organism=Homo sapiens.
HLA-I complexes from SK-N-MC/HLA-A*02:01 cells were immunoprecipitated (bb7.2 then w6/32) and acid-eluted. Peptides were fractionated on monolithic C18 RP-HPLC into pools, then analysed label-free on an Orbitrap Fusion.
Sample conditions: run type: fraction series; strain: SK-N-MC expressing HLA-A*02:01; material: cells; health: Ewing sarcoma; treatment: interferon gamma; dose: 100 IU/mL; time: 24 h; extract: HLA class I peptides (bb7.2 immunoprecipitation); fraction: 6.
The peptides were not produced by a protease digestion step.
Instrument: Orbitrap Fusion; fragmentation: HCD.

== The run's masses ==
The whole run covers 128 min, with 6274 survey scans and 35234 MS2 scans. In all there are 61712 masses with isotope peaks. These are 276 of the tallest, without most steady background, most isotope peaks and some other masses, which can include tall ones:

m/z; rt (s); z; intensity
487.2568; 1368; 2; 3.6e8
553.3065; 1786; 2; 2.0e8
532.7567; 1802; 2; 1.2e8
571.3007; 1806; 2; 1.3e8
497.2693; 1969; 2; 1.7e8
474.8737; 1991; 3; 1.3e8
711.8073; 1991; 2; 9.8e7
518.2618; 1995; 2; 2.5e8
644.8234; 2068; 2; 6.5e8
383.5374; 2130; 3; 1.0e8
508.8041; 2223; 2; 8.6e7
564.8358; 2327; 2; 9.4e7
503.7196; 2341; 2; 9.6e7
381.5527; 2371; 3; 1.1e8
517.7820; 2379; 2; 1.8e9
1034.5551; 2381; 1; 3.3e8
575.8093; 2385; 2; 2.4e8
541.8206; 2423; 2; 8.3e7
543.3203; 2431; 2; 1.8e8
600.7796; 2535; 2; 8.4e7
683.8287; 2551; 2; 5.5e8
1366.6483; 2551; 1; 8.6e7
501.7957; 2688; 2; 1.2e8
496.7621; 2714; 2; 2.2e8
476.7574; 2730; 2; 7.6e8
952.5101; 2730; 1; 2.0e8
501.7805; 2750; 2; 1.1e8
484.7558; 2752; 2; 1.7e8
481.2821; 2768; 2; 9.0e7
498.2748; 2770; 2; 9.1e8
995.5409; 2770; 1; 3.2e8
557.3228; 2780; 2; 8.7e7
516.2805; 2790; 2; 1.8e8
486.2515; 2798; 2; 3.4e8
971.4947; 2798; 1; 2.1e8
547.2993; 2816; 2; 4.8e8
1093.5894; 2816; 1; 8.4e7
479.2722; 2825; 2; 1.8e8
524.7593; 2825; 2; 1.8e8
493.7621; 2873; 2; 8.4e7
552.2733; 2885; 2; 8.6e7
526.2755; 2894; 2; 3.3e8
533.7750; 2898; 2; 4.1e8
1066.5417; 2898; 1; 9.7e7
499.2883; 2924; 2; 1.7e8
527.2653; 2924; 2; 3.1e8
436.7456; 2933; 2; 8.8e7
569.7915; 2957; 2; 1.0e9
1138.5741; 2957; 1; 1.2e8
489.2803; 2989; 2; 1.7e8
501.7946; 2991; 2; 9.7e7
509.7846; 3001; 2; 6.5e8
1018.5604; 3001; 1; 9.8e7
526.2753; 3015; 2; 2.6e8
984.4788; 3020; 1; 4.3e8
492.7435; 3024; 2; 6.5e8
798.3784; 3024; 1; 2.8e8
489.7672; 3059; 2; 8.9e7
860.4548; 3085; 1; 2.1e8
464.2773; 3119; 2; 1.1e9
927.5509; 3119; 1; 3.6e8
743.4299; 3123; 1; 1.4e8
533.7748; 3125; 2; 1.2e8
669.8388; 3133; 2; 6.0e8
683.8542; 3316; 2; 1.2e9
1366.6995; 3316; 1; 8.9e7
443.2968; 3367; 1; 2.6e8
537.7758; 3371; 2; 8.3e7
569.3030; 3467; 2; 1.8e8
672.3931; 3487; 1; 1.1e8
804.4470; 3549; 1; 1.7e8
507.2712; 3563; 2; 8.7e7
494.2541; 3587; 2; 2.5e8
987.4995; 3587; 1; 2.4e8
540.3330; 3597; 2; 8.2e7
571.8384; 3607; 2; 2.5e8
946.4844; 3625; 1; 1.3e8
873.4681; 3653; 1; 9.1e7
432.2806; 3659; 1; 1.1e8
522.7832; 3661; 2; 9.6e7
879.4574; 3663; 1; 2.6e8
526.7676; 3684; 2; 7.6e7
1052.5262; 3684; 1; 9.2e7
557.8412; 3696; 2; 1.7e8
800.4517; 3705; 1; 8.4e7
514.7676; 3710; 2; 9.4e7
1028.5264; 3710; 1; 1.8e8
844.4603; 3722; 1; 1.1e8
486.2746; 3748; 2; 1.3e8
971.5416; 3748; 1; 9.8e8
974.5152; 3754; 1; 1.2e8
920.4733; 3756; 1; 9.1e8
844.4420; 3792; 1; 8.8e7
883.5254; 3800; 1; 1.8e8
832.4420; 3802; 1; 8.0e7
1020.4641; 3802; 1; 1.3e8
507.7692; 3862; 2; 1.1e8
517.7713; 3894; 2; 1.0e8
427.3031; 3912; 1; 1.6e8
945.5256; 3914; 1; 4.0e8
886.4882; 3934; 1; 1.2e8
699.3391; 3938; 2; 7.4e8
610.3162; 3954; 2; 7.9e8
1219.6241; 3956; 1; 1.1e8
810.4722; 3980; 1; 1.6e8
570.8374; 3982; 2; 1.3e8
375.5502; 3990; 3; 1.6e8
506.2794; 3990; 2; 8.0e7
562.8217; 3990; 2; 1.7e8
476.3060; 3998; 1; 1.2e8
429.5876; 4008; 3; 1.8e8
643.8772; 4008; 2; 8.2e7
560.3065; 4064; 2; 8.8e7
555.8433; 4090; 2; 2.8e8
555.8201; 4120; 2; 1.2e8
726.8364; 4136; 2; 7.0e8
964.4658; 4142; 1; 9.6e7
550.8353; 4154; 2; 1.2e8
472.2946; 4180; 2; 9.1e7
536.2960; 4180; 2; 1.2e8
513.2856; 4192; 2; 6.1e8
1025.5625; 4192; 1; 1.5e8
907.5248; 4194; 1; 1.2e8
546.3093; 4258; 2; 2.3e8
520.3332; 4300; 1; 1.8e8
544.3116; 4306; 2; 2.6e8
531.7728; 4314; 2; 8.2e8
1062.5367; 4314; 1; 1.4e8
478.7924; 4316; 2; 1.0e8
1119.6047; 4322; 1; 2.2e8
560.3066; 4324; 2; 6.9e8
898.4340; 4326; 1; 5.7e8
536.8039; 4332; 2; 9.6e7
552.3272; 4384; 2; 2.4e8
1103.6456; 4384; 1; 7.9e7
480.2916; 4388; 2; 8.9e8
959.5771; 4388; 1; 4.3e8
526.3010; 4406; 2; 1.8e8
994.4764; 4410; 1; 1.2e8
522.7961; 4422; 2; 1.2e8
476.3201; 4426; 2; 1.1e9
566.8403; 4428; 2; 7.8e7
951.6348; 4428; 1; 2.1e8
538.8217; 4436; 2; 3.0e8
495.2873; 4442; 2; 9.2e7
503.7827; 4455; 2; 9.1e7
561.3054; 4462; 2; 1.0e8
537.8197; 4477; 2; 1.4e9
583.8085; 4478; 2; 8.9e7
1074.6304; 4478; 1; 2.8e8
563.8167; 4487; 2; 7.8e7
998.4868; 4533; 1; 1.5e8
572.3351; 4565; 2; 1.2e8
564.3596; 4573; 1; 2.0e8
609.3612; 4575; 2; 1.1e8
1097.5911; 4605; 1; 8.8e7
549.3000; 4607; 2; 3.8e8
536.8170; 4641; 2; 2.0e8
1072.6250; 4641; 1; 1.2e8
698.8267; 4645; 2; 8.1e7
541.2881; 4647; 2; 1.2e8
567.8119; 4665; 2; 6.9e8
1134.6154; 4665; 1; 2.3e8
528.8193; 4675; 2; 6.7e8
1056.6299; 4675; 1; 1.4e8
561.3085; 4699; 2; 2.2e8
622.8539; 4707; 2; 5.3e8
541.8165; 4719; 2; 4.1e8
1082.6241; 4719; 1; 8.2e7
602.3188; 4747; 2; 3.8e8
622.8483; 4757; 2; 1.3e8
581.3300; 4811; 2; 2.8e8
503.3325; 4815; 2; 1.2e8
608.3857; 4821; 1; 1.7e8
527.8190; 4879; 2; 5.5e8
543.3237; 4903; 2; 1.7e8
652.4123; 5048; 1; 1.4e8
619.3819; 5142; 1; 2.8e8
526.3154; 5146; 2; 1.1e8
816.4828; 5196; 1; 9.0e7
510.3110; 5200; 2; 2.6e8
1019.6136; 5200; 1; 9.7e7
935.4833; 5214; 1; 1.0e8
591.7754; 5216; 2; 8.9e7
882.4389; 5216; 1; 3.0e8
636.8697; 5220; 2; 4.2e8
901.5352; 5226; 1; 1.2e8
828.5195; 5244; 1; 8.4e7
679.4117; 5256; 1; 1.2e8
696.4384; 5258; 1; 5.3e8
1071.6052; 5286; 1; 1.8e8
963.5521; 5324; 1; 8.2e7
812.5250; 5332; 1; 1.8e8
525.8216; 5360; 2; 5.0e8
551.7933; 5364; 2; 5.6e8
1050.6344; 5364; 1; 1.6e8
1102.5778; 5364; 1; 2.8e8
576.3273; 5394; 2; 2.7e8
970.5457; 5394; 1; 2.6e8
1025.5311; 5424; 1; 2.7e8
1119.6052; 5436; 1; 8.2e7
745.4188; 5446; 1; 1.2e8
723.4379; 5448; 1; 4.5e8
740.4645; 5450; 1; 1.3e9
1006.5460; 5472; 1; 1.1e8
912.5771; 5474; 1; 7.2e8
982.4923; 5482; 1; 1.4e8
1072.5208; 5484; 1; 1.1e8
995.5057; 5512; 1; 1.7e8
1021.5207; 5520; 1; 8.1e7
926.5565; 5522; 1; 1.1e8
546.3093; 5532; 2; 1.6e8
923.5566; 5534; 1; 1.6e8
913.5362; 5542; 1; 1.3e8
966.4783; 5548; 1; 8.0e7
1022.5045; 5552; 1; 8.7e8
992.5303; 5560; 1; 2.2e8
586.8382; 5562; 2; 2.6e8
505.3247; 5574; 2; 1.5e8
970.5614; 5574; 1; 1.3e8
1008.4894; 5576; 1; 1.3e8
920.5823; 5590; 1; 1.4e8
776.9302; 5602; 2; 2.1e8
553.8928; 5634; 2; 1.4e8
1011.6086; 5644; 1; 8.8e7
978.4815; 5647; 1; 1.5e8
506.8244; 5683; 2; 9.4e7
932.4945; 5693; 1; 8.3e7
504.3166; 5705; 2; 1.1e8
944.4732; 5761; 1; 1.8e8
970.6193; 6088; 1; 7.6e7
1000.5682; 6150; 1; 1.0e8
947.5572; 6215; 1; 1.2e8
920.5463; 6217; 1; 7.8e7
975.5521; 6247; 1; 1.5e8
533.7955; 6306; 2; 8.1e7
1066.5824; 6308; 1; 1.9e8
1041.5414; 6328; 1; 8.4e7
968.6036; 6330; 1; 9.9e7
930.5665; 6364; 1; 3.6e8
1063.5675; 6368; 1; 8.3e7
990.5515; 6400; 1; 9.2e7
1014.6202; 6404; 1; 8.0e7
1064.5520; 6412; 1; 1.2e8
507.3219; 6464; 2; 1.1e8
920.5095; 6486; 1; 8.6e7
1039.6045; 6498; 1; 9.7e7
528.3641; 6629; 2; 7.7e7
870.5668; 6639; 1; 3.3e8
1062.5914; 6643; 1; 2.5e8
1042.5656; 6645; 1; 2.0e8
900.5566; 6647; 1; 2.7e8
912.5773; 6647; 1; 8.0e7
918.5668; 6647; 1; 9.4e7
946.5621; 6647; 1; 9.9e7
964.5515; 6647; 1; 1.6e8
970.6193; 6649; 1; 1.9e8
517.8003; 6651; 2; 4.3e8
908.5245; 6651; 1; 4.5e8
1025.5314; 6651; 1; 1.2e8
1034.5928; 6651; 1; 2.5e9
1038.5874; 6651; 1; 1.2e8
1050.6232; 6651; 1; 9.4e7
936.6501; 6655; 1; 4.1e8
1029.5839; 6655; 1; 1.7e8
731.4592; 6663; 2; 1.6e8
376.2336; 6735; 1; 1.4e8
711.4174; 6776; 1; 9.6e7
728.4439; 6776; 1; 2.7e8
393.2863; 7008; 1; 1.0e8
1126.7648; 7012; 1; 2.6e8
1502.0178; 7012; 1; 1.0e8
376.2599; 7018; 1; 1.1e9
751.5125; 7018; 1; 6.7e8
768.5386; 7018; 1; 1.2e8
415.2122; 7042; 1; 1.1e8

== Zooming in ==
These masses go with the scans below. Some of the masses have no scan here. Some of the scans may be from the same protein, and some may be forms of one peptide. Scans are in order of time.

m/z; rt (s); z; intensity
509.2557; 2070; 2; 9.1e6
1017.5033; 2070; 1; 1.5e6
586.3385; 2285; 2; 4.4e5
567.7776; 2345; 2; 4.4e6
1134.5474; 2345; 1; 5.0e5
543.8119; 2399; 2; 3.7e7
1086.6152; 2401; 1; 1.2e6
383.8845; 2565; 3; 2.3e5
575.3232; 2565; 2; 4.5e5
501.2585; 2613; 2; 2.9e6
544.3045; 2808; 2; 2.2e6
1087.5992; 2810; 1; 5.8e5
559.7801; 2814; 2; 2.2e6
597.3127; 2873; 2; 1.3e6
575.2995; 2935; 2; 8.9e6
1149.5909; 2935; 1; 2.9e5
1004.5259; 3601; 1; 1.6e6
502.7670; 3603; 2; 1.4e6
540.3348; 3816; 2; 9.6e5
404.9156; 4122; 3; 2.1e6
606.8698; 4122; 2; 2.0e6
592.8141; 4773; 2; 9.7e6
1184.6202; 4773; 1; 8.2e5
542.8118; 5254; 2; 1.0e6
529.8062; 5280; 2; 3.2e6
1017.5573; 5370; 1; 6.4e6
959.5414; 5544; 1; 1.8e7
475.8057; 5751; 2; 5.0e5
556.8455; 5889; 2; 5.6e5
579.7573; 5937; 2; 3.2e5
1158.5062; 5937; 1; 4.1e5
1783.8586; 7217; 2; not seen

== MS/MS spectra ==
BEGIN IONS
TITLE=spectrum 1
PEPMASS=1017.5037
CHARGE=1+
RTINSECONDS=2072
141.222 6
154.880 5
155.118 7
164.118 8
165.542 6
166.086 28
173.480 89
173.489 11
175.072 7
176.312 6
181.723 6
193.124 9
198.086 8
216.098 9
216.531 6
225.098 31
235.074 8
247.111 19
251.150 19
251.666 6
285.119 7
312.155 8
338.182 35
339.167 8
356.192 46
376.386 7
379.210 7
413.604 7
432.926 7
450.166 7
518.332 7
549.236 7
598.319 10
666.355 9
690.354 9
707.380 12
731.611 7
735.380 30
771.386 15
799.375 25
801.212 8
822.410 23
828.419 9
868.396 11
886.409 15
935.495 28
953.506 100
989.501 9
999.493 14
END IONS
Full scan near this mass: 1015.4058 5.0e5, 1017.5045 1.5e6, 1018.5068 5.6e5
Assigned peaks: 247.111 (b2+) | 338.182 (y3-H2O+) | 356.192 (y3+) | 379.210 (QLH internal) | 450.166 (M(+15.99)SSQ internal) | 549.236 (b5+) | 598.319 (b6-CH4SO+) | 666.355 (y6-H2O+) | 735.380 (b7-CH4SO+) | 771.386 (a7+) | 799.375 (b7+) | 822.410 (b8-CH4SO+) | 868.396 (b8-H2O+) | 886.409 (b8+) | 953.506 (p-CH4SO+) | 999.493 (p-H2O+)
Assignment: VM(+15.99)SSQLHSL
Chance of being right: 0.99
Alternative assignments: none

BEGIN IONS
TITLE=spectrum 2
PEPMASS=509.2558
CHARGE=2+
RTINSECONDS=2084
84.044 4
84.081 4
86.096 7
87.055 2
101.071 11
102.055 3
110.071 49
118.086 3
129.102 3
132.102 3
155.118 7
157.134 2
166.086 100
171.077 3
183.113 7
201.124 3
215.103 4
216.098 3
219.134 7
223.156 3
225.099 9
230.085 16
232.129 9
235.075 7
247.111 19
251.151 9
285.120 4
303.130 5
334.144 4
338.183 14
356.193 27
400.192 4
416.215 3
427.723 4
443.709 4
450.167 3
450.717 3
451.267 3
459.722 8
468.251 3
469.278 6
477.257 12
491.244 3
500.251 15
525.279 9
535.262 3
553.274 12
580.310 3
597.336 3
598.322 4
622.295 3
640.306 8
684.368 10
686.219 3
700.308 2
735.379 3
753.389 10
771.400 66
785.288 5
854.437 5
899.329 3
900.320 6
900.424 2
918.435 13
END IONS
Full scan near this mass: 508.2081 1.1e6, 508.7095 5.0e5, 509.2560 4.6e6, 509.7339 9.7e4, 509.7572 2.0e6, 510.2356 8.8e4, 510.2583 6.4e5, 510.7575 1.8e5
Assigned peaks: 84.044 (Imm-Q-NH3) | 86.096 (Imm-L/I) | 101.071 (Imm-Q) | 110.071 (Imm-H) | 132.102 (y1+) | 183.113 (b2-CH4SO+) | 201.124 (y2-H2O+) | 216.098 (SQ internal) | 219.134 (y2+) | 223.156 (LH-CO internal) | 225.099 (HS internal) | 235.075 (M(+15.99)S internal) | 247.111 (b2+) | 251.151 (LH internal) | 285.120 (SSQ-H2O internal) | 303.130 (SSQ internal) | 334.144 (b3+) | 338.183 (y3-H2O+) | 356.193 (y3+) | 400.192 (b7++) | 416.215 (SSQL internal) | 427.723 (y8-CH4SO++) | 443.709 (b8++) | 450.167 (M(+15.99)SSQ internal) | 450.717 (y8-H2O++) | 451.267 (y4-H2O+) | 459.722 (y8++) | 469.278 (y4+) | 477.257 (p-CH4SO++) | 500.251 (p-H2O++) | 580.310 (y5-NH3+) | 597.336 (y5+) | 598.322 (b6-CH4SO+) | 684.368 (y6+) | 735.379 (b7-CH4SO+) | 753.389 (y7-H2O+) | 771.400 (y7+) | 854.437 (y8-CH4SO+) | 900.424 (y8-H2O+) | 918.435 (y8+)
Assignment: VM(+15.99)SSQLHSL
Chance of being right: 0.99
Alternative assignments: none

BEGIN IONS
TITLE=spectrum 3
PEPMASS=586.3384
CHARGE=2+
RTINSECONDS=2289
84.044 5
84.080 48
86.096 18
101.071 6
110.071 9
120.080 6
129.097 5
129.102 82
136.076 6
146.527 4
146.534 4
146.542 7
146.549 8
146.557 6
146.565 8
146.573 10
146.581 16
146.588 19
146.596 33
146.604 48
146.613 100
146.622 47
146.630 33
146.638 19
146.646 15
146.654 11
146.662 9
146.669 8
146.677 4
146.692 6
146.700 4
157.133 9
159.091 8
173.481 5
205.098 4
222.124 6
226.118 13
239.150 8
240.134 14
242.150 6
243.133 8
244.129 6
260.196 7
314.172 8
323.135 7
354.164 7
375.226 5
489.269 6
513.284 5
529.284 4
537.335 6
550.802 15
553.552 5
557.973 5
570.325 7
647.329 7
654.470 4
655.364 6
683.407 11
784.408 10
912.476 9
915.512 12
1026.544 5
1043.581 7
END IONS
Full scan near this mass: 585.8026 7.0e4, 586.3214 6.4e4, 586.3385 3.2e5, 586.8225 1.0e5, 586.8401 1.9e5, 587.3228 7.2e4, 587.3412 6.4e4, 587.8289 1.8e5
Assigned peaks: 84.044 (Imm-E-H2O) | 84.080 (Imm-K-NH3) | 86.096 (Imm-L/I) | 101.071 (Imm-Q) | 239.150 (b2-H2O+) | 240.134 (b2-NH3+) | 260.196 (y2+) | 375.226 (y3+) | 489.269 (y4+) | 513.284 (y9-H2O++) | 570.325 (b5+) | 683.407 (b6+) | 912.476 (b8+) | 915.512 (y8+) | 1026.544 (y9-NH3+) | 1043.581 (y9+)
Assignment: KQLEAINDKL
Chance of being right: 0.90
Alternative assignments: none

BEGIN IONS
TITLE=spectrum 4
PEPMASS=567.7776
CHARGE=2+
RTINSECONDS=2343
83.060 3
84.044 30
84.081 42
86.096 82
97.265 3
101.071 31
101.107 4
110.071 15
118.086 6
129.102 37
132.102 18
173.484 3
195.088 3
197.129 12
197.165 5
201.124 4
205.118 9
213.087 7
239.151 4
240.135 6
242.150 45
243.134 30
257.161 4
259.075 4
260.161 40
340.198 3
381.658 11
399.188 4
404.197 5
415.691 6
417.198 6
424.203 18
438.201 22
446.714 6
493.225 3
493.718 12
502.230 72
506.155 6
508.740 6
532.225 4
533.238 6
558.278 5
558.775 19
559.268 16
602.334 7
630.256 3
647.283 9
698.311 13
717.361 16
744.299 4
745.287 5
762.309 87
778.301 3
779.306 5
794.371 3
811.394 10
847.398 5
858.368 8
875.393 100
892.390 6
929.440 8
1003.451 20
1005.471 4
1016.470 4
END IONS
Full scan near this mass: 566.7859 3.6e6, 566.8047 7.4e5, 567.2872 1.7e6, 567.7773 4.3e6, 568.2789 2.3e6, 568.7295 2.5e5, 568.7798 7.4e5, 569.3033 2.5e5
Assigned peaks: 84.044 (Imm-E-H2O) | 84.081 (Imm-K-NH3) | 86.096 (Imm-L/I) | 101.071 (Imm-Q) | 101.107 (a1+) | 132.102 (y1+) | 239.151 (b2-H2O+) | 240.135 (b2-NH3+) | 242.150 (y2-H2O+) | 243.134 (y2-NH3+) | 257.161 (b2+) | 260.161 (y2+) | 340.198 (b3-CH4SO+) | 381.658 (b6++) | 404.197 (b3+) | 438.201 (b7++) | 493.225 (b8-H2O++) | 493.718 (b8-NH3++) | 502.230 (b8++) | 506.155 (M(+15.99)END internal) | 533.238 (b4+) | 558.775 (p-H2O++) | 559.268 (p-NH3++) | 630.256 (b5-NH3+) | 647.283 (b5+) | 698.311 (b6-CH4SO+) | 744.299 (b6-H2O+) | 745.287 (b6-NH3+) | 762.309 (b6+) | 811.394 (b7-CH4SO+) | 847.398 (a7+) | 858.368 (b7-NH3+) | 875.393 (b7+) | 1003.451 (b8+)
Assignment: KQM(+15.99)ENDIQL
Chance of being right: 0.99
Alternative assignments: none
Apparently also in the isolation window: KLM(+15.99)NVDPDSV, charge 2, m/z 567.28; its peaks: 118.086 (y1+) | 205.118 (y2+) | 417.198 (y4+) | 532.225 (y5+) | 602.334 (b5+) | 717.361 (b6+) | 929.440 (b8+) | 1016.470 (b9+)

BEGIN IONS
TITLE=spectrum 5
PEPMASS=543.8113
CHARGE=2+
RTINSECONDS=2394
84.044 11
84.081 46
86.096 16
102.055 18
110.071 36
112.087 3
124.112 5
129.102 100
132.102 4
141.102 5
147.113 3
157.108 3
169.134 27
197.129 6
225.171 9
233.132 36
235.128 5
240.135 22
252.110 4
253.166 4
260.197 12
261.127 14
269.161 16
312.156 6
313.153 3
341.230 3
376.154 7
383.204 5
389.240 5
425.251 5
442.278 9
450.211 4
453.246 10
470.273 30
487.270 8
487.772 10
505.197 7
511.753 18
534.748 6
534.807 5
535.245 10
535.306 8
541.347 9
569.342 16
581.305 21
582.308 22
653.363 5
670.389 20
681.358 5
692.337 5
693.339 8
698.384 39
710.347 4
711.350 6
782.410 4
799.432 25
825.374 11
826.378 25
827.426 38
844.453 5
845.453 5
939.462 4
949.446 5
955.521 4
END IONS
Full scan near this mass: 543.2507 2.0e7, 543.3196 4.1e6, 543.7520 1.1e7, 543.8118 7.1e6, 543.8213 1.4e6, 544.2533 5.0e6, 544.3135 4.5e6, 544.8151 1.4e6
Assigned peaks: 84.044 (Imm-E-H2O) | 84.081 (Imm-K-NH3) | 86.096 (Imm-L/I) | 102.055 (Imm-E) | 112.087 (Imm-R-NH3) | 132.102 (y1+) | 253.166 (b2-NH3+) | 260.197 (y2+) | 341.230 (b3+) | 389.240 (y3+) | 442.278 (a4+) | 453.246 (b4-NH3+) | 470.273 (b4+) | 534.807 (p-H2O++) | 541.347 (a5+) | 569.342 (b5+) | 670.389 (a6+) | 681.358 (b6-NH3+) | 698.384 (b6+) | 799.432 (a7+) | 827.426 (b7+) | 955.521 (b8+)
Assignment: RLAEVEEKL
Chance of being right: 0.99
Alternative assignments: none
Apparently also in the isolation window: M(+15.99)LDEPTNHL, charge 2, m/z 543.25; its peaks: 261.127 (b2+) | 269.161 (y2+) | 376.154 (b3+) | 383.204 (y3+) | 505.197 (b4+) | 581.305 (y5+) | 710.347 (y6+) | 825.374 (y7+)

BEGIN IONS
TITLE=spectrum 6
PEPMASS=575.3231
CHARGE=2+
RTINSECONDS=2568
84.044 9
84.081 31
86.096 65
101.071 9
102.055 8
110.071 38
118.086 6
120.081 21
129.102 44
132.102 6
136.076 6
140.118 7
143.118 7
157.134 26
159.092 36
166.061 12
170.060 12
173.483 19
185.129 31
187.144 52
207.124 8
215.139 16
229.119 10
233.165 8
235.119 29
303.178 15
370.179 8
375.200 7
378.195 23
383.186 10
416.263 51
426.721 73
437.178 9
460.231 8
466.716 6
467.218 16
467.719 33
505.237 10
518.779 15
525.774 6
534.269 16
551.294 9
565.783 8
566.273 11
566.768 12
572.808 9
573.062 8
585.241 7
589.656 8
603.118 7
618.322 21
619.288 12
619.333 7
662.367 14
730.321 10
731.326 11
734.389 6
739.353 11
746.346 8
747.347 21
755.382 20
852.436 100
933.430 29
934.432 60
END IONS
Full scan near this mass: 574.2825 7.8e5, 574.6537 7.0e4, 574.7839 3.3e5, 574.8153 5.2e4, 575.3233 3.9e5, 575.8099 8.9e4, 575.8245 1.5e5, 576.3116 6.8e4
Assigned peaks: 84.044 (Imm-Q-NH3) | 86.096 (Imm-L/I) | 101.071 (Imm-Q) | 110.071 (Imm-H) | 132.102 (y1+) | 157.134 (a2+) | 185.129 (b2+) | 378.195 (y6++) | 416.263 (y3+) | 426.721 (y7++) | 437.178 (PHSD internal) | 618.322 (y5+) | 734.389 (b7+) | 755.382 (y6+) | 852.436 (y7+)
Assignment: ALIPHSDQRL
Chance of being right: 0.99
Alternative assignments: none

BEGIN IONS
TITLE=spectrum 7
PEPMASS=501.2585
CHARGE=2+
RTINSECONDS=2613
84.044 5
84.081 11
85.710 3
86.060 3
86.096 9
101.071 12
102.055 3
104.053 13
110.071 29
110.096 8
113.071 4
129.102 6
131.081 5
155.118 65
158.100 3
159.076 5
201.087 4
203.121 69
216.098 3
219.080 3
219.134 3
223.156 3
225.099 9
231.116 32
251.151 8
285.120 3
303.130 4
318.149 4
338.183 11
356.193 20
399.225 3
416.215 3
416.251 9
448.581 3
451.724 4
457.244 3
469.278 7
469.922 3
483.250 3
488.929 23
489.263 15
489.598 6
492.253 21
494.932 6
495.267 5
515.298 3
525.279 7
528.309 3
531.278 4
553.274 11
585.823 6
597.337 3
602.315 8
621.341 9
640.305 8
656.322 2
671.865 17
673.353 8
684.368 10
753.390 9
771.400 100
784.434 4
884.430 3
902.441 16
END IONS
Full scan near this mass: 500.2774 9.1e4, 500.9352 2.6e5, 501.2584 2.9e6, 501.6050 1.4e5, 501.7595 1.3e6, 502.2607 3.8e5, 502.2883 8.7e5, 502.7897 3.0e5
Against scan 2, this peptide measures about 15.99 Da lighter. Shared peaks include that scan's y2+, y3+, y4+, y5+, y6+ and y7+. Moved by the same mass, divided by the ion's charge: scan 2's b2+ to 231.116, b3+ to 318.149, y8+ to 902.441, y8++ to 451.724.
Assigned peaks: 84.044 (Imm-Q-NH3) | 86.096 (Imm-L/I) | 101.071 (Imm-Q) | 104.053 (Imm-M) | 110.071 (Imm-H) | 203.121 (a2+) | 216.098 (SQ internal) | 219.080 (MS internal) | 219.134 (y2+) | 223.156 (LH-CO internal) | 225.099 (HS internal) | 231.116 (b2+) | 251.151 (LH internal) | 285.120 (SSQ-H2O internal) | 303.130 (SSQ internal) | 318.149 (b3+) | 338.183 (y3-H2O+) | 356.193 (y3+) | 416.215 (SSQL internal) | 451.724 (y8++) | 469.278 (y4+) | 492.253 (p-H2O++) | 597.337 (y5+) | 684.368 (y6+) | 753.390 (y7-H2O+) | 771.400 (y7+) | 884.430 (y8-H2O+) | 902.441 (y8+)
Assignment: VMSSQLHSL
Chance of being right: 0.99
Alternative assignments: none

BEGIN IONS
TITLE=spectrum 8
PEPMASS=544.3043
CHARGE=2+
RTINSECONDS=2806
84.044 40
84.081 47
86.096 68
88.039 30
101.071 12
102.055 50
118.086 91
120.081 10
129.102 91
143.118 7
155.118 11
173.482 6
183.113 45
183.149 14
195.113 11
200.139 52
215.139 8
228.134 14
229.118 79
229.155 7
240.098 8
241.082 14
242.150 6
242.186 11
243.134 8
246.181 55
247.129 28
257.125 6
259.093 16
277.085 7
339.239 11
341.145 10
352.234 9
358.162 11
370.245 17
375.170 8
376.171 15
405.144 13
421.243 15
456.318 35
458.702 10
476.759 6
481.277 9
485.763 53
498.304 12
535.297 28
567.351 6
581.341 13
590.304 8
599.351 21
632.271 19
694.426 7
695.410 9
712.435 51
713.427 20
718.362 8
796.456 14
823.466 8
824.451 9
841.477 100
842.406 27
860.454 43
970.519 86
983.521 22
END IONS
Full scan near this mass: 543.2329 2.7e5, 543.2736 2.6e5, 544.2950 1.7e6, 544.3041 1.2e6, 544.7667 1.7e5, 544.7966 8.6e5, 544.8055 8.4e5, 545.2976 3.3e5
Assigned peaks: 84.044 (Imm-E-H2O) | 84.081 (Imm-K-NH3) | 86.096 (Imm-L/I) | 101.071 (Imm-Q) | 102.055 (Imm-E) | 118.086 (y1+) | 215.139 (TL internal) | 229.118 (y2-H2O+) | 241.082 (EE-H2O internal) | 242.150 (LQ internal) | 242.186 (b2+) | 243.134 (LE internal) | 247.129 (y2+) | 257.125 (QQ internal) | 259.093 (EE internal) | 352.234 (b3-H2O+) | 358.162 (y3-H2O+) | 370.245 (b3+) | 376.171 (y3+) | 421.243 (b7++) | 476.759 (b8-H2O++) | 481.277 (b4-NH3+) | 485.763 (b8++) | 498.304 (b4+) | 535.297 (p-H2O++) | 581.341 (b5-H2O+) | 590.304 (y5+) | 599.351 (b5+) | 694.426 (b6-H2O+) | 695.410 (b6-NH3+) | 712.435 (b6+) | 718.362 (y6+) | 823.466 (b7-H2O+) | 824.451 (b7-NH3+) | 841.477 (b7+) | 970.519 (b8+)
Assignment: KLQQTLEEV
Chance of being right: 0.99
Alternative assignments: none
Apparently also in the isolation window: NLM(+15.99)EQPIKV, charge 2, m/z 544.29; its peaks: 228.134 (b2+) | 246.181 (y2+) | 375.170 (b3+) | 456.318 (y4+) | 632.271 (b5+) | 842.406 (b7+) | 860.454 (y7+)

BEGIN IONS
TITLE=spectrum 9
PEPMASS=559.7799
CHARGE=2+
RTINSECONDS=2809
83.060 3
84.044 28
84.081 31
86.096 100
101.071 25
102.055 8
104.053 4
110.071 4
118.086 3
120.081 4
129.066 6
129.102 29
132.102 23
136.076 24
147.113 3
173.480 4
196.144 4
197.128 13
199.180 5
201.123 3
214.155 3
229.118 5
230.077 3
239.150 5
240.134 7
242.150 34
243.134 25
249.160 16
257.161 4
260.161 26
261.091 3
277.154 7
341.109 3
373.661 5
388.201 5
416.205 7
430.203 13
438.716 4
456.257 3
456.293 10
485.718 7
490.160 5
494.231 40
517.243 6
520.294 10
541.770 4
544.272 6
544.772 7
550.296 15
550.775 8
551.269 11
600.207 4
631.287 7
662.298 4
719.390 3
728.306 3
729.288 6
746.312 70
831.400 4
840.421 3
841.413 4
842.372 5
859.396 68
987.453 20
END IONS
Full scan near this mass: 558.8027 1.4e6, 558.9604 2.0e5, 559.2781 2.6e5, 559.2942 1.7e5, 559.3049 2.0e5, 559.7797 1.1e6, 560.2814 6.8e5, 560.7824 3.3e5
Compared with scan 4, this peptide measures about 16.00 Da lighter. The peaks in common include that scan's b2+, y1+ and y2+. Shifted by that mass, divided by the ion's charge: scan 4's b3+ to 388.201, b4+ to 517.243, b5+ to 631.287, b6+ to 746.312, b6++ to 373.661.
Assigned peaks: 84.044 (Imm-E-H2O) | 84.081 (Imm-K-NH3) | 86.096 (Imm-L/I) | 101.071 (Imm-Q) | 102.055 (Imm-E) | 104.053 (Imm-M) | 132.102 (y1+) | 201.123 (DI-CO internal) | 229.118 (DI internal) | 230.077 (ND internal) | 239.150 (b2-H2O+) | 240.134 (b2-NH3+) | 242.150 (y2-H2O+) | 243.134 (y2-NH3+) | 257.161 (b2+) | 260.161 (y2+) | 261.091 (ME internal) | 373.661 (b6++) | 388.201 (b3+) | 430.203 (b7++) | 485.718 (b8-NH3++) | 490.160 (MEND internal) | 494.231 (b8++) | 517.243 (b4+) | 550.775 (p-H2O++) | 551.269 (p-NH3++) | 631.287 (b5+) | 728.306 (b6-H2O+) | 729.288 (b6-NH3+) | 746.312 (b6+) | 831.400 (a7+) | 842.372 (b7-NH3+) | 859.396 (b7+) | 987.453 (b8+)
Assignment: KQMENDIQL
Chance of being right: 0.99
Alternative assignments: none

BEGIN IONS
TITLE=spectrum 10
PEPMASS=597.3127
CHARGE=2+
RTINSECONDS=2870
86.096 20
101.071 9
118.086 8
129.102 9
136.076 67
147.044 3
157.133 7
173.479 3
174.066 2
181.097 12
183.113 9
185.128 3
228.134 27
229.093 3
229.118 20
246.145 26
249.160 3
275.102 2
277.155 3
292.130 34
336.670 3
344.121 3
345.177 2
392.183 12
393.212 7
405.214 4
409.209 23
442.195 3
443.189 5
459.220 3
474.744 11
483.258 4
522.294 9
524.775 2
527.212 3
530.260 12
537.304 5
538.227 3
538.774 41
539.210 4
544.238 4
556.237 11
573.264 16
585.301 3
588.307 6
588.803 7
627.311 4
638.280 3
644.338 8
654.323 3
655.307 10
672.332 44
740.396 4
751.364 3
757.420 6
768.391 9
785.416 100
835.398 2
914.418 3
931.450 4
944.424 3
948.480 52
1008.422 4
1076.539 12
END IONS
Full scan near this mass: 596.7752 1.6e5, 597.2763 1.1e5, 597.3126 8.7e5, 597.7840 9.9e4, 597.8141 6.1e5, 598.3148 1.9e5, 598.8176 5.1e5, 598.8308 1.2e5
Assigned peaks: 86.096 (Imm-L/I) | 101.071 (Imm-Q) | 118.086 (y1+) | 136.076 (Imm-Y) | 228.134 (y2-H2O+) | 229.093 (NN internal) | 229.118 (y2-NH3+) | 246.145 (y2+) | 249.160 (IY-CO internal) | 277.155 (IY internal) | 292.130 (YQ internal) | 336.670 (b6++) | 344.121 (DNN internal) | 345.177 (b3+) | 392.183 (y3-NH3+) | 393.212 (b7++) | 405.214 (IYQ internal) | 409.209 (y3+) | 442.195 (b4-NH3+) | 443.189 (DNNV internal) | 459.220 (b4+) | 474.744 (b8++) | 522.294 (y4+) | 530.260 (b9-NH3++) | 538.774 (b9++) | 556.237 (b5-NH3+) | 573.264 (b5+) | 588.307 (p-H2O++) | 588.803 (p-NH3++) | 644.338 (a6+) | 654.323 (b6-H2O+) | 655.307 (b6-NH3+) | 672.332 (b6+) | 757.420 (a7+) | 768.391 (b7-NH3+) | 785.416 (b7+) | 931.450 (b8-NH3+) | 948.480 (b8+) | 1076.539 (b9+)
Assignment: KTDNNVIYQV
Chance of being right: 0.99
Alternative assignments: none

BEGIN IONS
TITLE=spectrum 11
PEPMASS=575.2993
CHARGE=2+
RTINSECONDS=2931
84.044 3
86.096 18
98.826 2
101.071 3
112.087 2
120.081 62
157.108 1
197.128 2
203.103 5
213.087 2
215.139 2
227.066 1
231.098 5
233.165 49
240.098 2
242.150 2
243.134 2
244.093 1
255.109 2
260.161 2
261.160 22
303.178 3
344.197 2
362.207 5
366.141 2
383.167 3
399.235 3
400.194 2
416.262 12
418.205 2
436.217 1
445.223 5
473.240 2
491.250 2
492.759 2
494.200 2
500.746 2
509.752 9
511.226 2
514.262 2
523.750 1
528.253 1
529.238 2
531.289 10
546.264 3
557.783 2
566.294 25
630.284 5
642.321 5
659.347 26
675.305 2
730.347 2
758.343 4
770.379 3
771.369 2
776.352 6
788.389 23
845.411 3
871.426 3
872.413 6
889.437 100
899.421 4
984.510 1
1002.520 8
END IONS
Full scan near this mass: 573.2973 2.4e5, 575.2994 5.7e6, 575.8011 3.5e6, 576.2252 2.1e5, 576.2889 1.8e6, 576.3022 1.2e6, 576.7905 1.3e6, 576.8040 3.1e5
Assigned peaks: 84.044 (Imm-E-H2O) | 86.096 (Imm-L/I) | 101.071 (Imm-Q) | 112.087 (Imm-R-NH3) | 120.081 (Imm-F) | 197.128 (LT-H2O internal) | 203.103 (TE-CO internal) | 213.087 (TE-H2O internal) | 215.139 (LT internal) | 231.098 (TE internal) | 233.165 (a2+) | 242.150 (y2-H2O+) | 243.134 (y2-NH3+) | 244.093 (QD internal) | 260.161 (y2+) | 261.160 (b2+) | 344.197 (b3-H2O+) | 362.207 (b3+) | 399.235 (y3-NH3+) | 400.194 (QDR internal) | 416.262 (y3+) | 436.217 (y7-H2O++) | 445.223 (y7++) | 473.240 (b4-H2O+) | 491.250 (b4+) | 492.759 (y8-H2O++) | 500.746 (b8-H2O++) | 509.752 (b8++) | 514.262 (y4-NH3+) | 528.253 (QDRQ internal) | 529.238 (EQDR internal) | 531.289 (y4+) | 566.294 (p-H2O++) | 642.321 (y5-NH3+) | 659.347 (y5+) | 770.379 (y6-H2O+) | 771.369 (y6-NH3+) | 788.389 (y6+) | 871.426 (y7-H2O+) | 889.437 (y7+) | 984.510 (y8-H2O+) | 1002.520 (y8+)
Assignment: FLTEQDRQL
Chance of being right: 0.99
Alternative assignments: none

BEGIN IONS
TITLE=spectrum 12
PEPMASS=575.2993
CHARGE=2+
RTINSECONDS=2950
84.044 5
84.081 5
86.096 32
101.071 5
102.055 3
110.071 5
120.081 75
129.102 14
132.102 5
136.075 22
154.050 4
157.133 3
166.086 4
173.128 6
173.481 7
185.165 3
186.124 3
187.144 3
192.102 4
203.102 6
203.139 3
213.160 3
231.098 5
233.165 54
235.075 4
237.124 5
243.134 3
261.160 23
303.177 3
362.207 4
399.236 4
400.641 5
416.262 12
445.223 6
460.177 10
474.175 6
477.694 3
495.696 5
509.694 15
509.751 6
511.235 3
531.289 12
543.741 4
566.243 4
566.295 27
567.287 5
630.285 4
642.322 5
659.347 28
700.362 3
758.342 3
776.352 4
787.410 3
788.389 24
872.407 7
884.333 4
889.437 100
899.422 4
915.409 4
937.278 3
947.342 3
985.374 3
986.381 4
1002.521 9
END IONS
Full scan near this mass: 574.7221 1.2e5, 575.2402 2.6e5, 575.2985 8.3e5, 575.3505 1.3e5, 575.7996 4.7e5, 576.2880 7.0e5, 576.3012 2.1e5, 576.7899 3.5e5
The same precursor as scan 11 and at about the same time. Shared peaks include that scan's b8++, y3+, y4+, y5+, y6+, y7+, y7++ and y8+.
Assigned peaks: 84.044 (Imm-E-H2O) | 86.096 (Imm-L/I) | 101.071 (Imm-Q) | 102.055 (Imm-E) | 120.081 (Imm-F) | 132.102 (y1+) | 203.102 (TE-CO internal) | 231.098 (TE internal) | 233.165 (a2+) | 243.134 (y2-NH3+) | 261.160 (b2+) | 362.207 (b3+) | 399.236 (y3-NH3+) | 416.262 (y3+) | 445.223 (y7++) | 509.751 (b8++) | 531.289 (y4+) | 566.295 (p-H2O++) | 642.322 (y5-NH3+) | 659.347 (y5+) | 788.389 (y6+) | 872.407 (y7-NH3+) | 889.437 (y7+) | 1002.521 (y8+)
Assignment: FLTEQDRQL
Chance of being right: 0.99
Alternative assignments: none

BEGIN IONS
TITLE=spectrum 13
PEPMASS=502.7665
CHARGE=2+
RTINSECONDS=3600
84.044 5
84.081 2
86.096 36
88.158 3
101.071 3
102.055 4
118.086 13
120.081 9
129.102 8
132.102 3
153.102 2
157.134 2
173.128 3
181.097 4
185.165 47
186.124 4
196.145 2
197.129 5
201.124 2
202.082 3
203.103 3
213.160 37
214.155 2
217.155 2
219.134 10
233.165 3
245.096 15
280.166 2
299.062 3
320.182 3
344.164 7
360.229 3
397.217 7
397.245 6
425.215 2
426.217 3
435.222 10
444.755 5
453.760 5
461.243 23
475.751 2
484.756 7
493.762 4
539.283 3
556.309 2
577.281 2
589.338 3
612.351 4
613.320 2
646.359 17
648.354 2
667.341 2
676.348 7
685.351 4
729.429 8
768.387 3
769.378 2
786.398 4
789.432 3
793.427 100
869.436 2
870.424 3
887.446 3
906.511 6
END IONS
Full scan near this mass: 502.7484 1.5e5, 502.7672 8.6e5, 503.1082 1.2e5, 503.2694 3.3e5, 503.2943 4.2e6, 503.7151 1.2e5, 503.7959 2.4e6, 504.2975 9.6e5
Assigned peaks: 84.044 (Imm-E-H2O) | 86.096 (Imm-L/I) | 101.071 (a1+) | 102.055 (Imm-E) | 118.086 (y1+) | 201.124 (y2-H2O+) | 214.155 (a2+) | 219.134 (y2+) | 320.182 (y3+) | 425.215 (b4-H2O+) | 493.762 (p-H2O++) | 539.283 (b5-NH3+) | 556.309 (b5+) | 667.341 (b6-H2O+) | 676.348 (y6+) | 685.351 (b6+) | 768.387 (b7-H2O+) | 769.378 (b7-NH3+) | 786.398 (b7+) | 869.436 (b8-H2O+) | 870.424 (b8-NH3+) | 887.446 (b8+)
Assignment: QLSNLETTV
Chance of being right: 0.99
Alternative assignments: none
Apparently also in the isolation window: VLFGKPM(+15.99)VV, charge 2, m/z 503.29; its peaks: 213.160 (b2+) | 217.155 (y2+) | 360.229 (b3+) | 461.243 (y4+) | 589.338 (y5+) | 646.359 (y6+) | 789.432 (b7+) | 793.427 (y7+) | 906.511 (y8+)

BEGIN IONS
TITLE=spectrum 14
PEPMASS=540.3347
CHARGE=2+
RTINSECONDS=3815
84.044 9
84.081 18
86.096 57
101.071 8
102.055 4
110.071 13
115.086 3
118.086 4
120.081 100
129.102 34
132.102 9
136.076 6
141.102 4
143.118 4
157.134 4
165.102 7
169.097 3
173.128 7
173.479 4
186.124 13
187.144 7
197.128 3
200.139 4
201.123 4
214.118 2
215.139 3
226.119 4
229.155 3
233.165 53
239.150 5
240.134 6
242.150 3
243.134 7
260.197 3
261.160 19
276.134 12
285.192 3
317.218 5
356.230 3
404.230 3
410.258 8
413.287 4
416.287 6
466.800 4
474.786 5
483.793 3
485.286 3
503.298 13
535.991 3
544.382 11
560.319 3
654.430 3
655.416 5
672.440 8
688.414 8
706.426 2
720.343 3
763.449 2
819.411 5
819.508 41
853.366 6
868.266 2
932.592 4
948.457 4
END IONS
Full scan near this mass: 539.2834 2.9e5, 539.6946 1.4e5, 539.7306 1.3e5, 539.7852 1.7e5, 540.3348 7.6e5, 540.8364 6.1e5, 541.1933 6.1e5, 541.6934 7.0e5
Assigned peaks: 84.044 (Imm-Q-NH3) | 84.081 (Imm-K-NH3) | 86.096 (Imm-L/I) | 101.071 (Imm-Q) | 120.081 (Imm-F) | 132.102 (y1+) | 186.124 (GK internal) | 233.165 (a2+) | 260.197 (y2+) | 261.160 (b2+) | 276.134 (FQ internal) | 285.192 (KVG internal) | 317.218 (y3+) | 356.230 (QKV internal) | 404.230 (FQK internal) | 410.258 (y7++) | 413.287 (KVGK internal) | 416.287 (y4+) | 466.800 (y8++) | 474.786 (b8++) | 503.298 (FQKV internal) | 544.382 (y5+) | 655.416 (y6-NH3+) | 672.440 (y6+) | 763.449 (b6+) | 819.508 (y7+) | 932.592 (y8+)
Assignment: FLFQKVGKL
Chance of being right: 0.50
Alternative assignments: FIFQKVGKL [0.50]
The I/L forms fit the peaks equally well.

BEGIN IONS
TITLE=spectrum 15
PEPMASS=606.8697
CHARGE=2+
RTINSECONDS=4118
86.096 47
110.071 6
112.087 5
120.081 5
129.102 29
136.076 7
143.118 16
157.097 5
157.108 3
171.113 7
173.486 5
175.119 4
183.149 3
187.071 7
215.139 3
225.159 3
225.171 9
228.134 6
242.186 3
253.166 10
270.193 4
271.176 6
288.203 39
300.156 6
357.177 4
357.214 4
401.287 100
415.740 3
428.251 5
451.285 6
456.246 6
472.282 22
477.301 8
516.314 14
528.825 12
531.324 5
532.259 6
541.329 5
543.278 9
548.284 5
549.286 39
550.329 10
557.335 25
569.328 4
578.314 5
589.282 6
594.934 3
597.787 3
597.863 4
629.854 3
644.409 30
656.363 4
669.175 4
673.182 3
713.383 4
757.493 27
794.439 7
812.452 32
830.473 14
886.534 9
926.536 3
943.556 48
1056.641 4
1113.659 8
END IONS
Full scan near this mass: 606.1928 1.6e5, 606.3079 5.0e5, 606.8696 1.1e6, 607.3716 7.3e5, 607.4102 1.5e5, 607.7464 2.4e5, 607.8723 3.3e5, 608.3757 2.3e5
Assigned peaks: 86.096 (Imm-L/I) | 112.087 (Imm-R-NH3) | 129.102 (a2+) | 143.118 (GI-CO internal) | 157.097 (b2+) | 171.113 (GI internal) | 187.071 (GE internal) | 228.134 (GIG internal) | 242.186 (a3+) | 270.193 (y2-H2O+) | 271.176 (y2-NH3+) | 288.203 (y2+) | 300.156 (IGE internal) | 357.177 (GIGE internal) | 357.214 (IKD internal) | 401.287 (y3+) | 428.251 (a5+) | 456.246 (b5+) | 472.282 (y8++) | 516.314 (y4+) | 528.825 (y9++) | 557.335 (y10++) | 569.328 (b6+) | 597.863 (p-H2O++) | 644.409 (y5+) | 757.493 (y6+) | 794.439 (b8-H2O+) | 812.452 (b8+) | 886.534 (y7+) | 926.536 (y8-NH3+) | 943.556 (y8+) | 1056.641 (y9+) | 1113.659 (y10+)
Assignment: VGIGEIKDIRL
Chance of being right: 0.99
Alternative assignments: none

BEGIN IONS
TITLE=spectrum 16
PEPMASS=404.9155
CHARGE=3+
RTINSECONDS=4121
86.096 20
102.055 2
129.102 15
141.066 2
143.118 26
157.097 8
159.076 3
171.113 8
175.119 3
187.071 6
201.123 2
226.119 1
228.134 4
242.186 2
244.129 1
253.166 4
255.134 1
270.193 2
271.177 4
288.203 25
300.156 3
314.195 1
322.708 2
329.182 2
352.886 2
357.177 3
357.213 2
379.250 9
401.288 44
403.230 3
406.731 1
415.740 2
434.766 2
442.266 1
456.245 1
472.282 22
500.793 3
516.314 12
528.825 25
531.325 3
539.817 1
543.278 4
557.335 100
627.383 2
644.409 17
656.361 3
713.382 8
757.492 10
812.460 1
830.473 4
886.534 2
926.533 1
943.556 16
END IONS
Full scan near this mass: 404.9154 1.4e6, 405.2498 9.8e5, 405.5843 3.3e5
The same neutral mass as scan 15, at another charge and at about the same time. Recurring here: that scan's y4+, y5+, y6+, y7+, y8+, y8++, y9++ and y10++.
Assigned peaks: 86.096 (Imm-L/I) | 102.055 (Imm-E) | 129.102 (a2+) | 143.118 (GI-CO internal) | 157.097 (b2+) | 159.076 (GE-CO internal) | 171.113 (GI internal) | 187.071 (GE internal) | 228.134 (GIG internal) | 242.186 (a3+) | 244.129 (KD internal) | 270.193 (y2-H2O+) | 271.177 (y2-NH3+) | 288.203 (y2+) | 300.156 (IGE internal) | 314.195 (y5-NH3++) | 322.708 (y5++) | 352.886 (y9+++) | 357.177 (GIGE internal) | 357.213 (IKD internal) | 379.250 (y6++) | 401.288 (y3+) | 406.731 (b8++) | 434.766 (y7-H2O++) | 456.245 (b5+) | 472.282 (y8++) | 516.314 (y4+) | 528.825 (y9++) | 557.335 (y10++) | 627.383 (y5-NH3+) | 644.409 (y5+) | 757.492 (y6+) | 886.534 (y7+) | 926.533 (y8-NH3+) | 943.556 (y8+)
Assignment: VGIGEIKDIRL
Chance of being right: 0.99
Alternative assignments: none

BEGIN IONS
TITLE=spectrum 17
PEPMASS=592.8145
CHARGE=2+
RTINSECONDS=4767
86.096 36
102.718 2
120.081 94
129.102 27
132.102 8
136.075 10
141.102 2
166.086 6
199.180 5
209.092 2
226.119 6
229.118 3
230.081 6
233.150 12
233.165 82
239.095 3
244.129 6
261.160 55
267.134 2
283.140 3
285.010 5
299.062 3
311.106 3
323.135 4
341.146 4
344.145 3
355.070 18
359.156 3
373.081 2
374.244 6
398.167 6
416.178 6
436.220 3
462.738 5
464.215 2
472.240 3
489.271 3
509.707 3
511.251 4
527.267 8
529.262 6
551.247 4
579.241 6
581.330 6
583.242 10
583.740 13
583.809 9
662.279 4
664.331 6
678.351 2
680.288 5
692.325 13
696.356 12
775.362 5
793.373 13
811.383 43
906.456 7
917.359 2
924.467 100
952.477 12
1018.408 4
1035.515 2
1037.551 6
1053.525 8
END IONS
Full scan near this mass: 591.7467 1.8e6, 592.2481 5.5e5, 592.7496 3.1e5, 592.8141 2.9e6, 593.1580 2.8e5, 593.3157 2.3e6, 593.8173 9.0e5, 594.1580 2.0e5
Assigned peaks: 86.096 (Imm-L/I) | 120.081 (Imm-F) | 132.102 (y1+) | 136.075 (Imm-Y) | 229.118 (ID internal) | 233.150 (y2+) | 233.165 (a2+) | 244.129 (DK internal) | 261.160 (b2+) | 344.145 (IDD internal) | 359.156 (DDK internal) | 374.244 (b3+) | 416.178 (DDKG internal) | 462.738 (y8++) | 464.215 (DKGY internal) | 472.240 (IDDK internal) | 489.271 (b4+) | 527.267 (b9++) | 581.330 (y5+) | 583.809 (p-H2O++) | 678.351 (y6-H2O+) | 696.356 (y6+) | 793.373 (y7-H2O+) | 811.383 (y7+) | 906.456 (y8-H2O+) | 924.467 (y8+) | 952.477 (b8+) | 1035.515 (b9-H2O+) | 1037.551 (y9+) | 1053.525 (b9+)
Assignment: FLIDDKGYTL
Chance of being right: 0.99
Alternative assignments: none

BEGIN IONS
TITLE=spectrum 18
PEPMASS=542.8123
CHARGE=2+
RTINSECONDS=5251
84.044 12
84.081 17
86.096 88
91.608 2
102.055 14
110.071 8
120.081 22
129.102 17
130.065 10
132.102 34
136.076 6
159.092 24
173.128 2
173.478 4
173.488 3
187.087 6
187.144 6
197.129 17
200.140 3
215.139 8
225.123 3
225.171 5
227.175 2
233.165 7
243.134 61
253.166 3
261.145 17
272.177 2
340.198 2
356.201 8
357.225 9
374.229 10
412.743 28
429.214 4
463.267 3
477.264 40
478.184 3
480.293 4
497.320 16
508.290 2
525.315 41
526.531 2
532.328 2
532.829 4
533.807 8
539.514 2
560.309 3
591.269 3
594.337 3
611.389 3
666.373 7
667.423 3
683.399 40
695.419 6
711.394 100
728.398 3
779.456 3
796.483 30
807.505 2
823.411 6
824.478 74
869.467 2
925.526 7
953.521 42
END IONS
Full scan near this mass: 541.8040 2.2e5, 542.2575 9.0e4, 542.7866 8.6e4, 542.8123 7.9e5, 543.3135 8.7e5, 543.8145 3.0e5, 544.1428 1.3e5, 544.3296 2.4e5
Assigned peaks: 84.044 (Imm-E-H2O) | 86.096 (Imm-L/I) | 102.055 (Imm-E) | 132.102 (y1+) | 159.092 (Imm-W) | 243.134 (y2-H2O+) | 253.166 (b2-NH3+) | 261.145 (y2+) | 340.198 (b3-NH3+) | 356.201 (b6++) | 357.225 (b3+) | 374.229 (y3+) | 412.743 (b7++) | 429.214 (WLE internal) | 477.264 (b8++) | 497.320 (a5+) | 508.290 (b5-NH3+) | 525.315 (b5+) | 533.807 (p-H2O++) | 560.309 (y4+) | 683.399 (a6+) | 711.394 (b6+) | 728.398 (y6+) | 796.483 (a7+) | 824.478 (b7+) | 925.526 (a8+) | 953.521 (b8+)
Assignment: RLSPAWLEL
Chance of being right: 0.99
Alternative assignments: none

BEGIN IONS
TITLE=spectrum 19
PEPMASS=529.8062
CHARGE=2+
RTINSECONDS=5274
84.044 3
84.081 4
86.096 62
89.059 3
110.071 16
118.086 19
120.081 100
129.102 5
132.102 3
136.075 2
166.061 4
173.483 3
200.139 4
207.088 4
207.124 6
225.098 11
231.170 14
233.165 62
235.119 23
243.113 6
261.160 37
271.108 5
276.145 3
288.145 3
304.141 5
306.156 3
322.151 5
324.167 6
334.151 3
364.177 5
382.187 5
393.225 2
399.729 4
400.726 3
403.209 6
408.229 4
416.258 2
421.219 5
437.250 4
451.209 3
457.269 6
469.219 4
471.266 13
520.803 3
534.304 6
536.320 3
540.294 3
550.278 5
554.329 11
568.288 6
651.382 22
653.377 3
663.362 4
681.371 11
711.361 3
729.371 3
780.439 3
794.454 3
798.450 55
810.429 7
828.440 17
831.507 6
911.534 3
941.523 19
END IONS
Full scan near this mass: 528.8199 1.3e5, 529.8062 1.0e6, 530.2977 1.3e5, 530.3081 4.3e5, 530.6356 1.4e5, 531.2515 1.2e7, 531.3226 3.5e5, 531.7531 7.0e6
Assigned peaks: 86.096 (Imm-L/I) | 110.071 (Imm-H) | 118.086 (y1+) | 120.081 (Imm-F) | 207.088 (HS-H2O internal) | 207.124 (PH-CO internal) | 225.098 (HS internal) | 231.170 (y2+) | 233.165 (a2+) | 235.119 (PH internal) | 261.160 (b2+) | 304.141 (PHS-H2O internal) | 306.156 (HSV-H2O internal) | 322.151 (PHS internal) | 324.167 (HSV internal) | 382.187 (FPH internal) | 399.729 (y7++) | 408.229 (b3+) | 421.219 (PHSV internal) | 437.250 (HSVL internal) | 469.219 (FPHS internal) | 471.266 (b8++) | 520.803 (p-H2O++) | 534.304 (PHSVL internal) | 536.320 (y5-H2O+) | 554.329 (y5+) | 651.382 (y6+) | 711.361 (b6-H2O+) | 729.371 (b6+) | 780.439 (y7-H2O+) | 798.450 (y7+) | 810.429 (b7-H2O+) | 828.440 (b7+) | 911.534 (y8+) | 941.523 (b8+)
Assignment: FLFPHSVLV
Chance of being right: 0.99
Alternative assignments: none

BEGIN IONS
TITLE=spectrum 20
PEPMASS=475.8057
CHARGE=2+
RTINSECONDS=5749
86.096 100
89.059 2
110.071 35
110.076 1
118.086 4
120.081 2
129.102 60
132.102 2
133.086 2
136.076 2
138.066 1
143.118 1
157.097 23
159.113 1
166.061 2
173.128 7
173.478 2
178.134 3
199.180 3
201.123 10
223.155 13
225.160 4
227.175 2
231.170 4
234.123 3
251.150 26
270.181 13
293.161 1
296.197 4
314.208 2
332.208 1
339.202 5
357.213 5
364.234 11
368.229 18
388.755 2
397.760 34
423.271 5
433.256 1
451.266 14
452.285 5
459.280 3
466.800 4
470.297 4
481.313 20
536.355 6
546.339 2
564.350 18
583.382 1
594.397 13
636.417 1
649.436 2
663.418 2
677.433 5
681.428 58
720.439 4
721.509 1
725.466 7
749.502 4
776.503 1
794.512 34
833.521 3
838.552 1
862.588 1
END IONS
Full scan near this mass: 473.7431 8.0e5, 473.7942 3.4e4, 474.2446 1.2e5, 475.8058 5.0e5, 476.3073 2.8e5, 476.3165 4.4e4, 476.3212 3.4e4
Assigned peaks: 86.096 (Imm-L/I) | 110.071 (Imm-H) | 118.086 (y1+) | 129.102 (a2+) | 157.097 (b2+) | 173.128 (IS-CO internal) | 199.180 (LL-CO internal) | 201.123 (IS internal) | 223.155 (LH-CO internal) | 227.175 (LL internal) | 231.170 (y2+) | 251.150 (LH internal) | 270.181 (b3+) | 296.197 (ISL-H2O internal) | 314.208 (ISL internal) | 339.202 (b4-H2O+) | 357.213 (b4+) | 364.234 (LLH internal) | 368.229 (y3+) | 388.755 (y7-H2O++) | 397.760 (y7++) | 451.266 (SLLH internal) | 452.285 (b5-H2O+) | 466.800 (p-H2O++) | 470.297 (b5+) | 481.313 (y4+) | 583.382 (b6+) | 594.397 (y5+) | 663.418 (y6-H2O+) | 681.428 (y6+) | 720.439 (b7+) | 776.503 (y7-H2O+) | 794.512 (y7+) | 833.521 (b8+)
Assignment: GVISLLHLV
Chance of being right: 0.99
Alternative assignments: none

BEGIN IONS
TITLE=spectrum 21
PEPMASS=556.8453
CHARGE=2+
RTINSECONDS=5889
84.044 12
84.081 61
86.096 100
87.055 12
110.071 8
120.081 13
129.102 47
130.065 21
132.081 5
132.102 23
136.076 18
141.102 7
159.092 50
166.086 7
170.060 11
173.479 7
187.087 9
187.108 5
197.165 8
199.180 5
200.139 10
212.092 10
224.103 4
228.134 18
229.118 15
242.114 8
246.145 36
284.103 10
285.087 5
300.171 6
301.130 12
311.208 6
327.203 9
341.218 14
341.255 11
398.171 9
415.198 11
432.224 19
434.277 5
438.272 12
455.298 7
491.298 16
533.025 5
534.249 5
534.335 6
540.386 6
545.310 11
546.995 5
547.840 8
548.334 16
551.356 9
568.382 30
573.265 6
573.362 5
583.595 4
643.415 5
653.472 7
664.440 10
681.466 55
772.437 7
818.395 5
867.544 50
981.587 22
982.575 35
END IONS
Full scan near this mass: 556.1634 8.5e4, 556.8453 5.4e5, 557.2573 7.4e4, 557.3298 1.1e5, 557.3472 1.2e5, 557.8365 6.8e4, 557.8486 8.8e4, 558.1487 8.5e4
Assigned peaks: 84.081 (Imm-K-NH3) | 86.096 (Imm-L/I) | 87.055 (Imm-N) | 132.102 (y1+) | 159.092 (Imm-W) | 228.134 (y2-H2O+) | 229.118 (y2-NH3+) | 246.145 (y2+) | 300.171 (LW internal) | 301.130 (WN internal) | 327.203 (VLN internal) | 341.218 (LNL internal) | 341.255 (b3+) | 415.198 (y3-NH3+) | 432.224 (y3+) | 434.277 (b7++) | 438.272 (b4-NH3+) | 455.298 (b4+) | 491.298 (b8++) | 540.386 (a5+) | 545.310 (y4+) | 547.840 (p-H2O++) | 548.334 (p-NH3++) | 551.356 (b5-NH3+) | 568.382 (b5+) | 653.472 (a6+) | 664.440 (b6-NH3+) | 681.466 (b6+) | 772.437 (y6+) | 867.544 (b7+) | 981.587 (b8+)
Assignment: KVLNLLWNL
Chance of being right: 0.99
Alternative assignments: none

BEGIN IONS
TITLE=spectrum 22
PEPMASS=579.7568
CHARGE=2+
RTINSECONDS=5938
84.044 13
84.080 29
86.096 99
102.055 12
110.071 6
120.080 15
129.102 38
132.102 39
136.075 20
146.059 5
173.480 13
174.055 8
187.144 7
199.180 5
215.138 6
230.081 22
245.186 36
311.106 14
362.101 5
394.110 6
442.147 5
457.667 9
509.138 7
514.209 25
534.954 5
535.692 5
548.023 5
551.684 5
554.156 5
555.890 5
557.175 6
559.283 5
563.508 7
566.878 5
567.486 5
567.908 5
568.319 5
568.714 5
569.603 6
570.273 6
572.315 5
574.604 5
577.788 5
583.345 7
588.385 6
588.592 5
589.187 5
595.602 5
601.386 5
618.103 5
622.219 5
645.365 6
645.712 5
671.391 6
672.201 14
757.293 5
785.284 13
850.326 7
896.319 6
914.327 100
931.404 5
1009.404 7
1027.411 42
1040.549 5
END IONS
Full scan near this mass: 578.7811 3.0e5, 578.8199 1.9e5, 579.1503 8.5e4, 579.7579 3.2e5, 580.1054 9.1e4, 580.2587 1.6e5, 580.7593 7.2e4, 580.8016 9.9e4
Assigned peaks: 84.044 (Imm-E-H2O) | 86.096 (Imm-L/I) | 102.055 (Imm-E) | 132.102 (y1+) | 136.075 (Imm-Y) | 245.186 (y2+) | 311.106 (b2+) | 362.101 (MDD internal) | 394.110 (M(+15.99)MD internal) | 442.147 (b3+) | 509.138 (M(+15.99)MDD internal) | 557.175 (b4+) | 672.201 (b5+) | 757.293 (a6+) | 785.284 (b6+) | 850.326 (b7-CH4SO+) | 896.319 (b7-H2O+) | 914.327 (b7+) | 1009.404 (b8-H2O+) | 1027.411 (b8+)
Assignment: YM(+15.99)MDDLELI
Chance of being right: 0.95
Alternative assignments: none

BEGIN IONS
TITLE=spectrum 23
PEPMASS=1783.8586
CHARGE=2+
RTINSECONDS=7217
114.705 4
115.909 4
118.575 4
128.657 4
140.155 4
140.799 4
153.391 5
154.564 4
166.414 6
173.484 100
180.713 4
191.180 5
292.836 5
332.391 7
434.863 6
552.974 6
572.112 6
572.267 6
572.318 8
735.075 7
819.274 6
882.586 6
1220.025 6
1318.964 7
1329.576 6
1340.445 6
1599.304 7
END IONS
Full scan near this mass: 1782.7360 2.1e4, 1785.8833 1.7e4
Assigned peaks: -
Assignment: not identified

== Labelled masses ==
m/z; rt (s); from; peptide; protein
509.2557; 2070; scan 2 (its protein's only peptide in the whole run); VM(+15.99)SSQLHSL; NGDN (rests on one peptide)
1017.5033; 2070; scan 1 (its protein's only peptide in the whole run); VM(+15.99)SSQLHSL; NGDN (rests on one peptide)
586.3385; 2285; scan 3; KQLEAINDKL; CENPE
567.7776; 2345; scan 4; KQM(+15.99)ENDIQL; CENPE
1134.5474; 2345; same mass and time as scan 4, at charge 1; KQM(+15.99)ENDIQL; CENPE
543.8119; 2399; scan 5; RLAEVEEKL; CENPE
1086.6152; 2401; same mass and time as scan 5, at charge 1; RLAEVEEKL; CENPE
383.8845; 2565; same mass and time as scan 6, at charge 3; ALIPHSDQRL; TMEM106C
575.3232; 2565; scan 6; ALIPHSDQRL; TMEM106C
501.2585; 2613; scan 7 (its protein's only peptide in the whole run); VMSSQLHSL; NGDN (rests on one peptide)
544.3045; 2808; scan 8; KLQQTLEEV; CENPE
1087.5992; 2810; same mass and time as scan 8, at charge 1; KLQQTLEEV; CENPE
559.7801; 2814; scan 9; KQMENDIQL; CENPE
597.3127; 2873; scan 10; KTDNNVIYQV; CENPE
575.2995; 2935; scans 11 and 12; FLTEQDRQL; STIL
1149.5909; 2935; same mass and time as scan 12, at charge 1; FLTEQDRQL; STIL
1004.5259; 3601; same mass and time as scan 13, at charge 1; QLSNLETTV; CACHD1
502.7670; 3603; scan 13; QLSNLETTV; CACHD1
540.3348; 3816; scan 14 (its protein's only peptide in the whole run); FLFQKVGKL (I or L uncertain); FUNDC1 (or a close relative) (rests on one peptide)
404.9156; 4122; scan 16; VGIGEIKDIRL; WLS
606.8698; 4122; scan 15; VGIGEIKDIRL; WLS
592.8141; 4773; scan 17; FLIDDKGYTL; CACHD1
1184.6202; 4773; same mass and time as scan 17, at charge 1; FLIDDKGYTL; CACHD1
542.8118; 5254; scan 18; RLSPAWLEL; TELO2
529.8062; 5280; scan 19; FLFPHSVLV; TMEM106C
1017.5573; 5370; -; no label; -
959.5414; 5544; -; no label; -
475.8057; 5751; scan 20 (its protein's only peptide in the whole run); GVISLLHLV; PEX10 (rests on one peptide)
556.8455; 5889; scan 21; KVLNLLWNL; USP9X (or a close relative)
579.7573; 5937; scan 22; YM(+15.99)MDDLELI; USP9X (or a close relative)
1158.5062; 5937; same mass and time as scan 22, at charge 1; YM(+15.99)MDDLELI; USP9X (or a close relative)
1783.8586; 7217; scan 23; no label; -

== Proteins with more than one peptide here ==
- Scans 3, 4, 5, 8, 9 and 10: 5 peptides of Centromere-associated protein E (CENPE, Q02224). These scans cover residues 32-41, 663-671, 916-924, 1121-1129 and 1512-1521 of its 2701 residues.
- Scans 6 and 19: 2 peptides of Transmembrane protein 106C (TMEM106C, Q9BVX2). These scans cover residues 70-79 and 105-113 of its 250 residues.
- Scans 13 and 17: 2 peptides of VWFA and cache domain-containing protein 1 (CACHD1, Q5VU97). These scans cover residues 428-436 and 508-517 of its 1274 residues.
- Scans 21 and 22: 2 peptides of Ubiquitin carboxyl-terminal hydrolase 9X (USP9X, Q93008). These scans cover residues 506-514 and 761-769 of its 2554 residues. Each could also come from a close relative.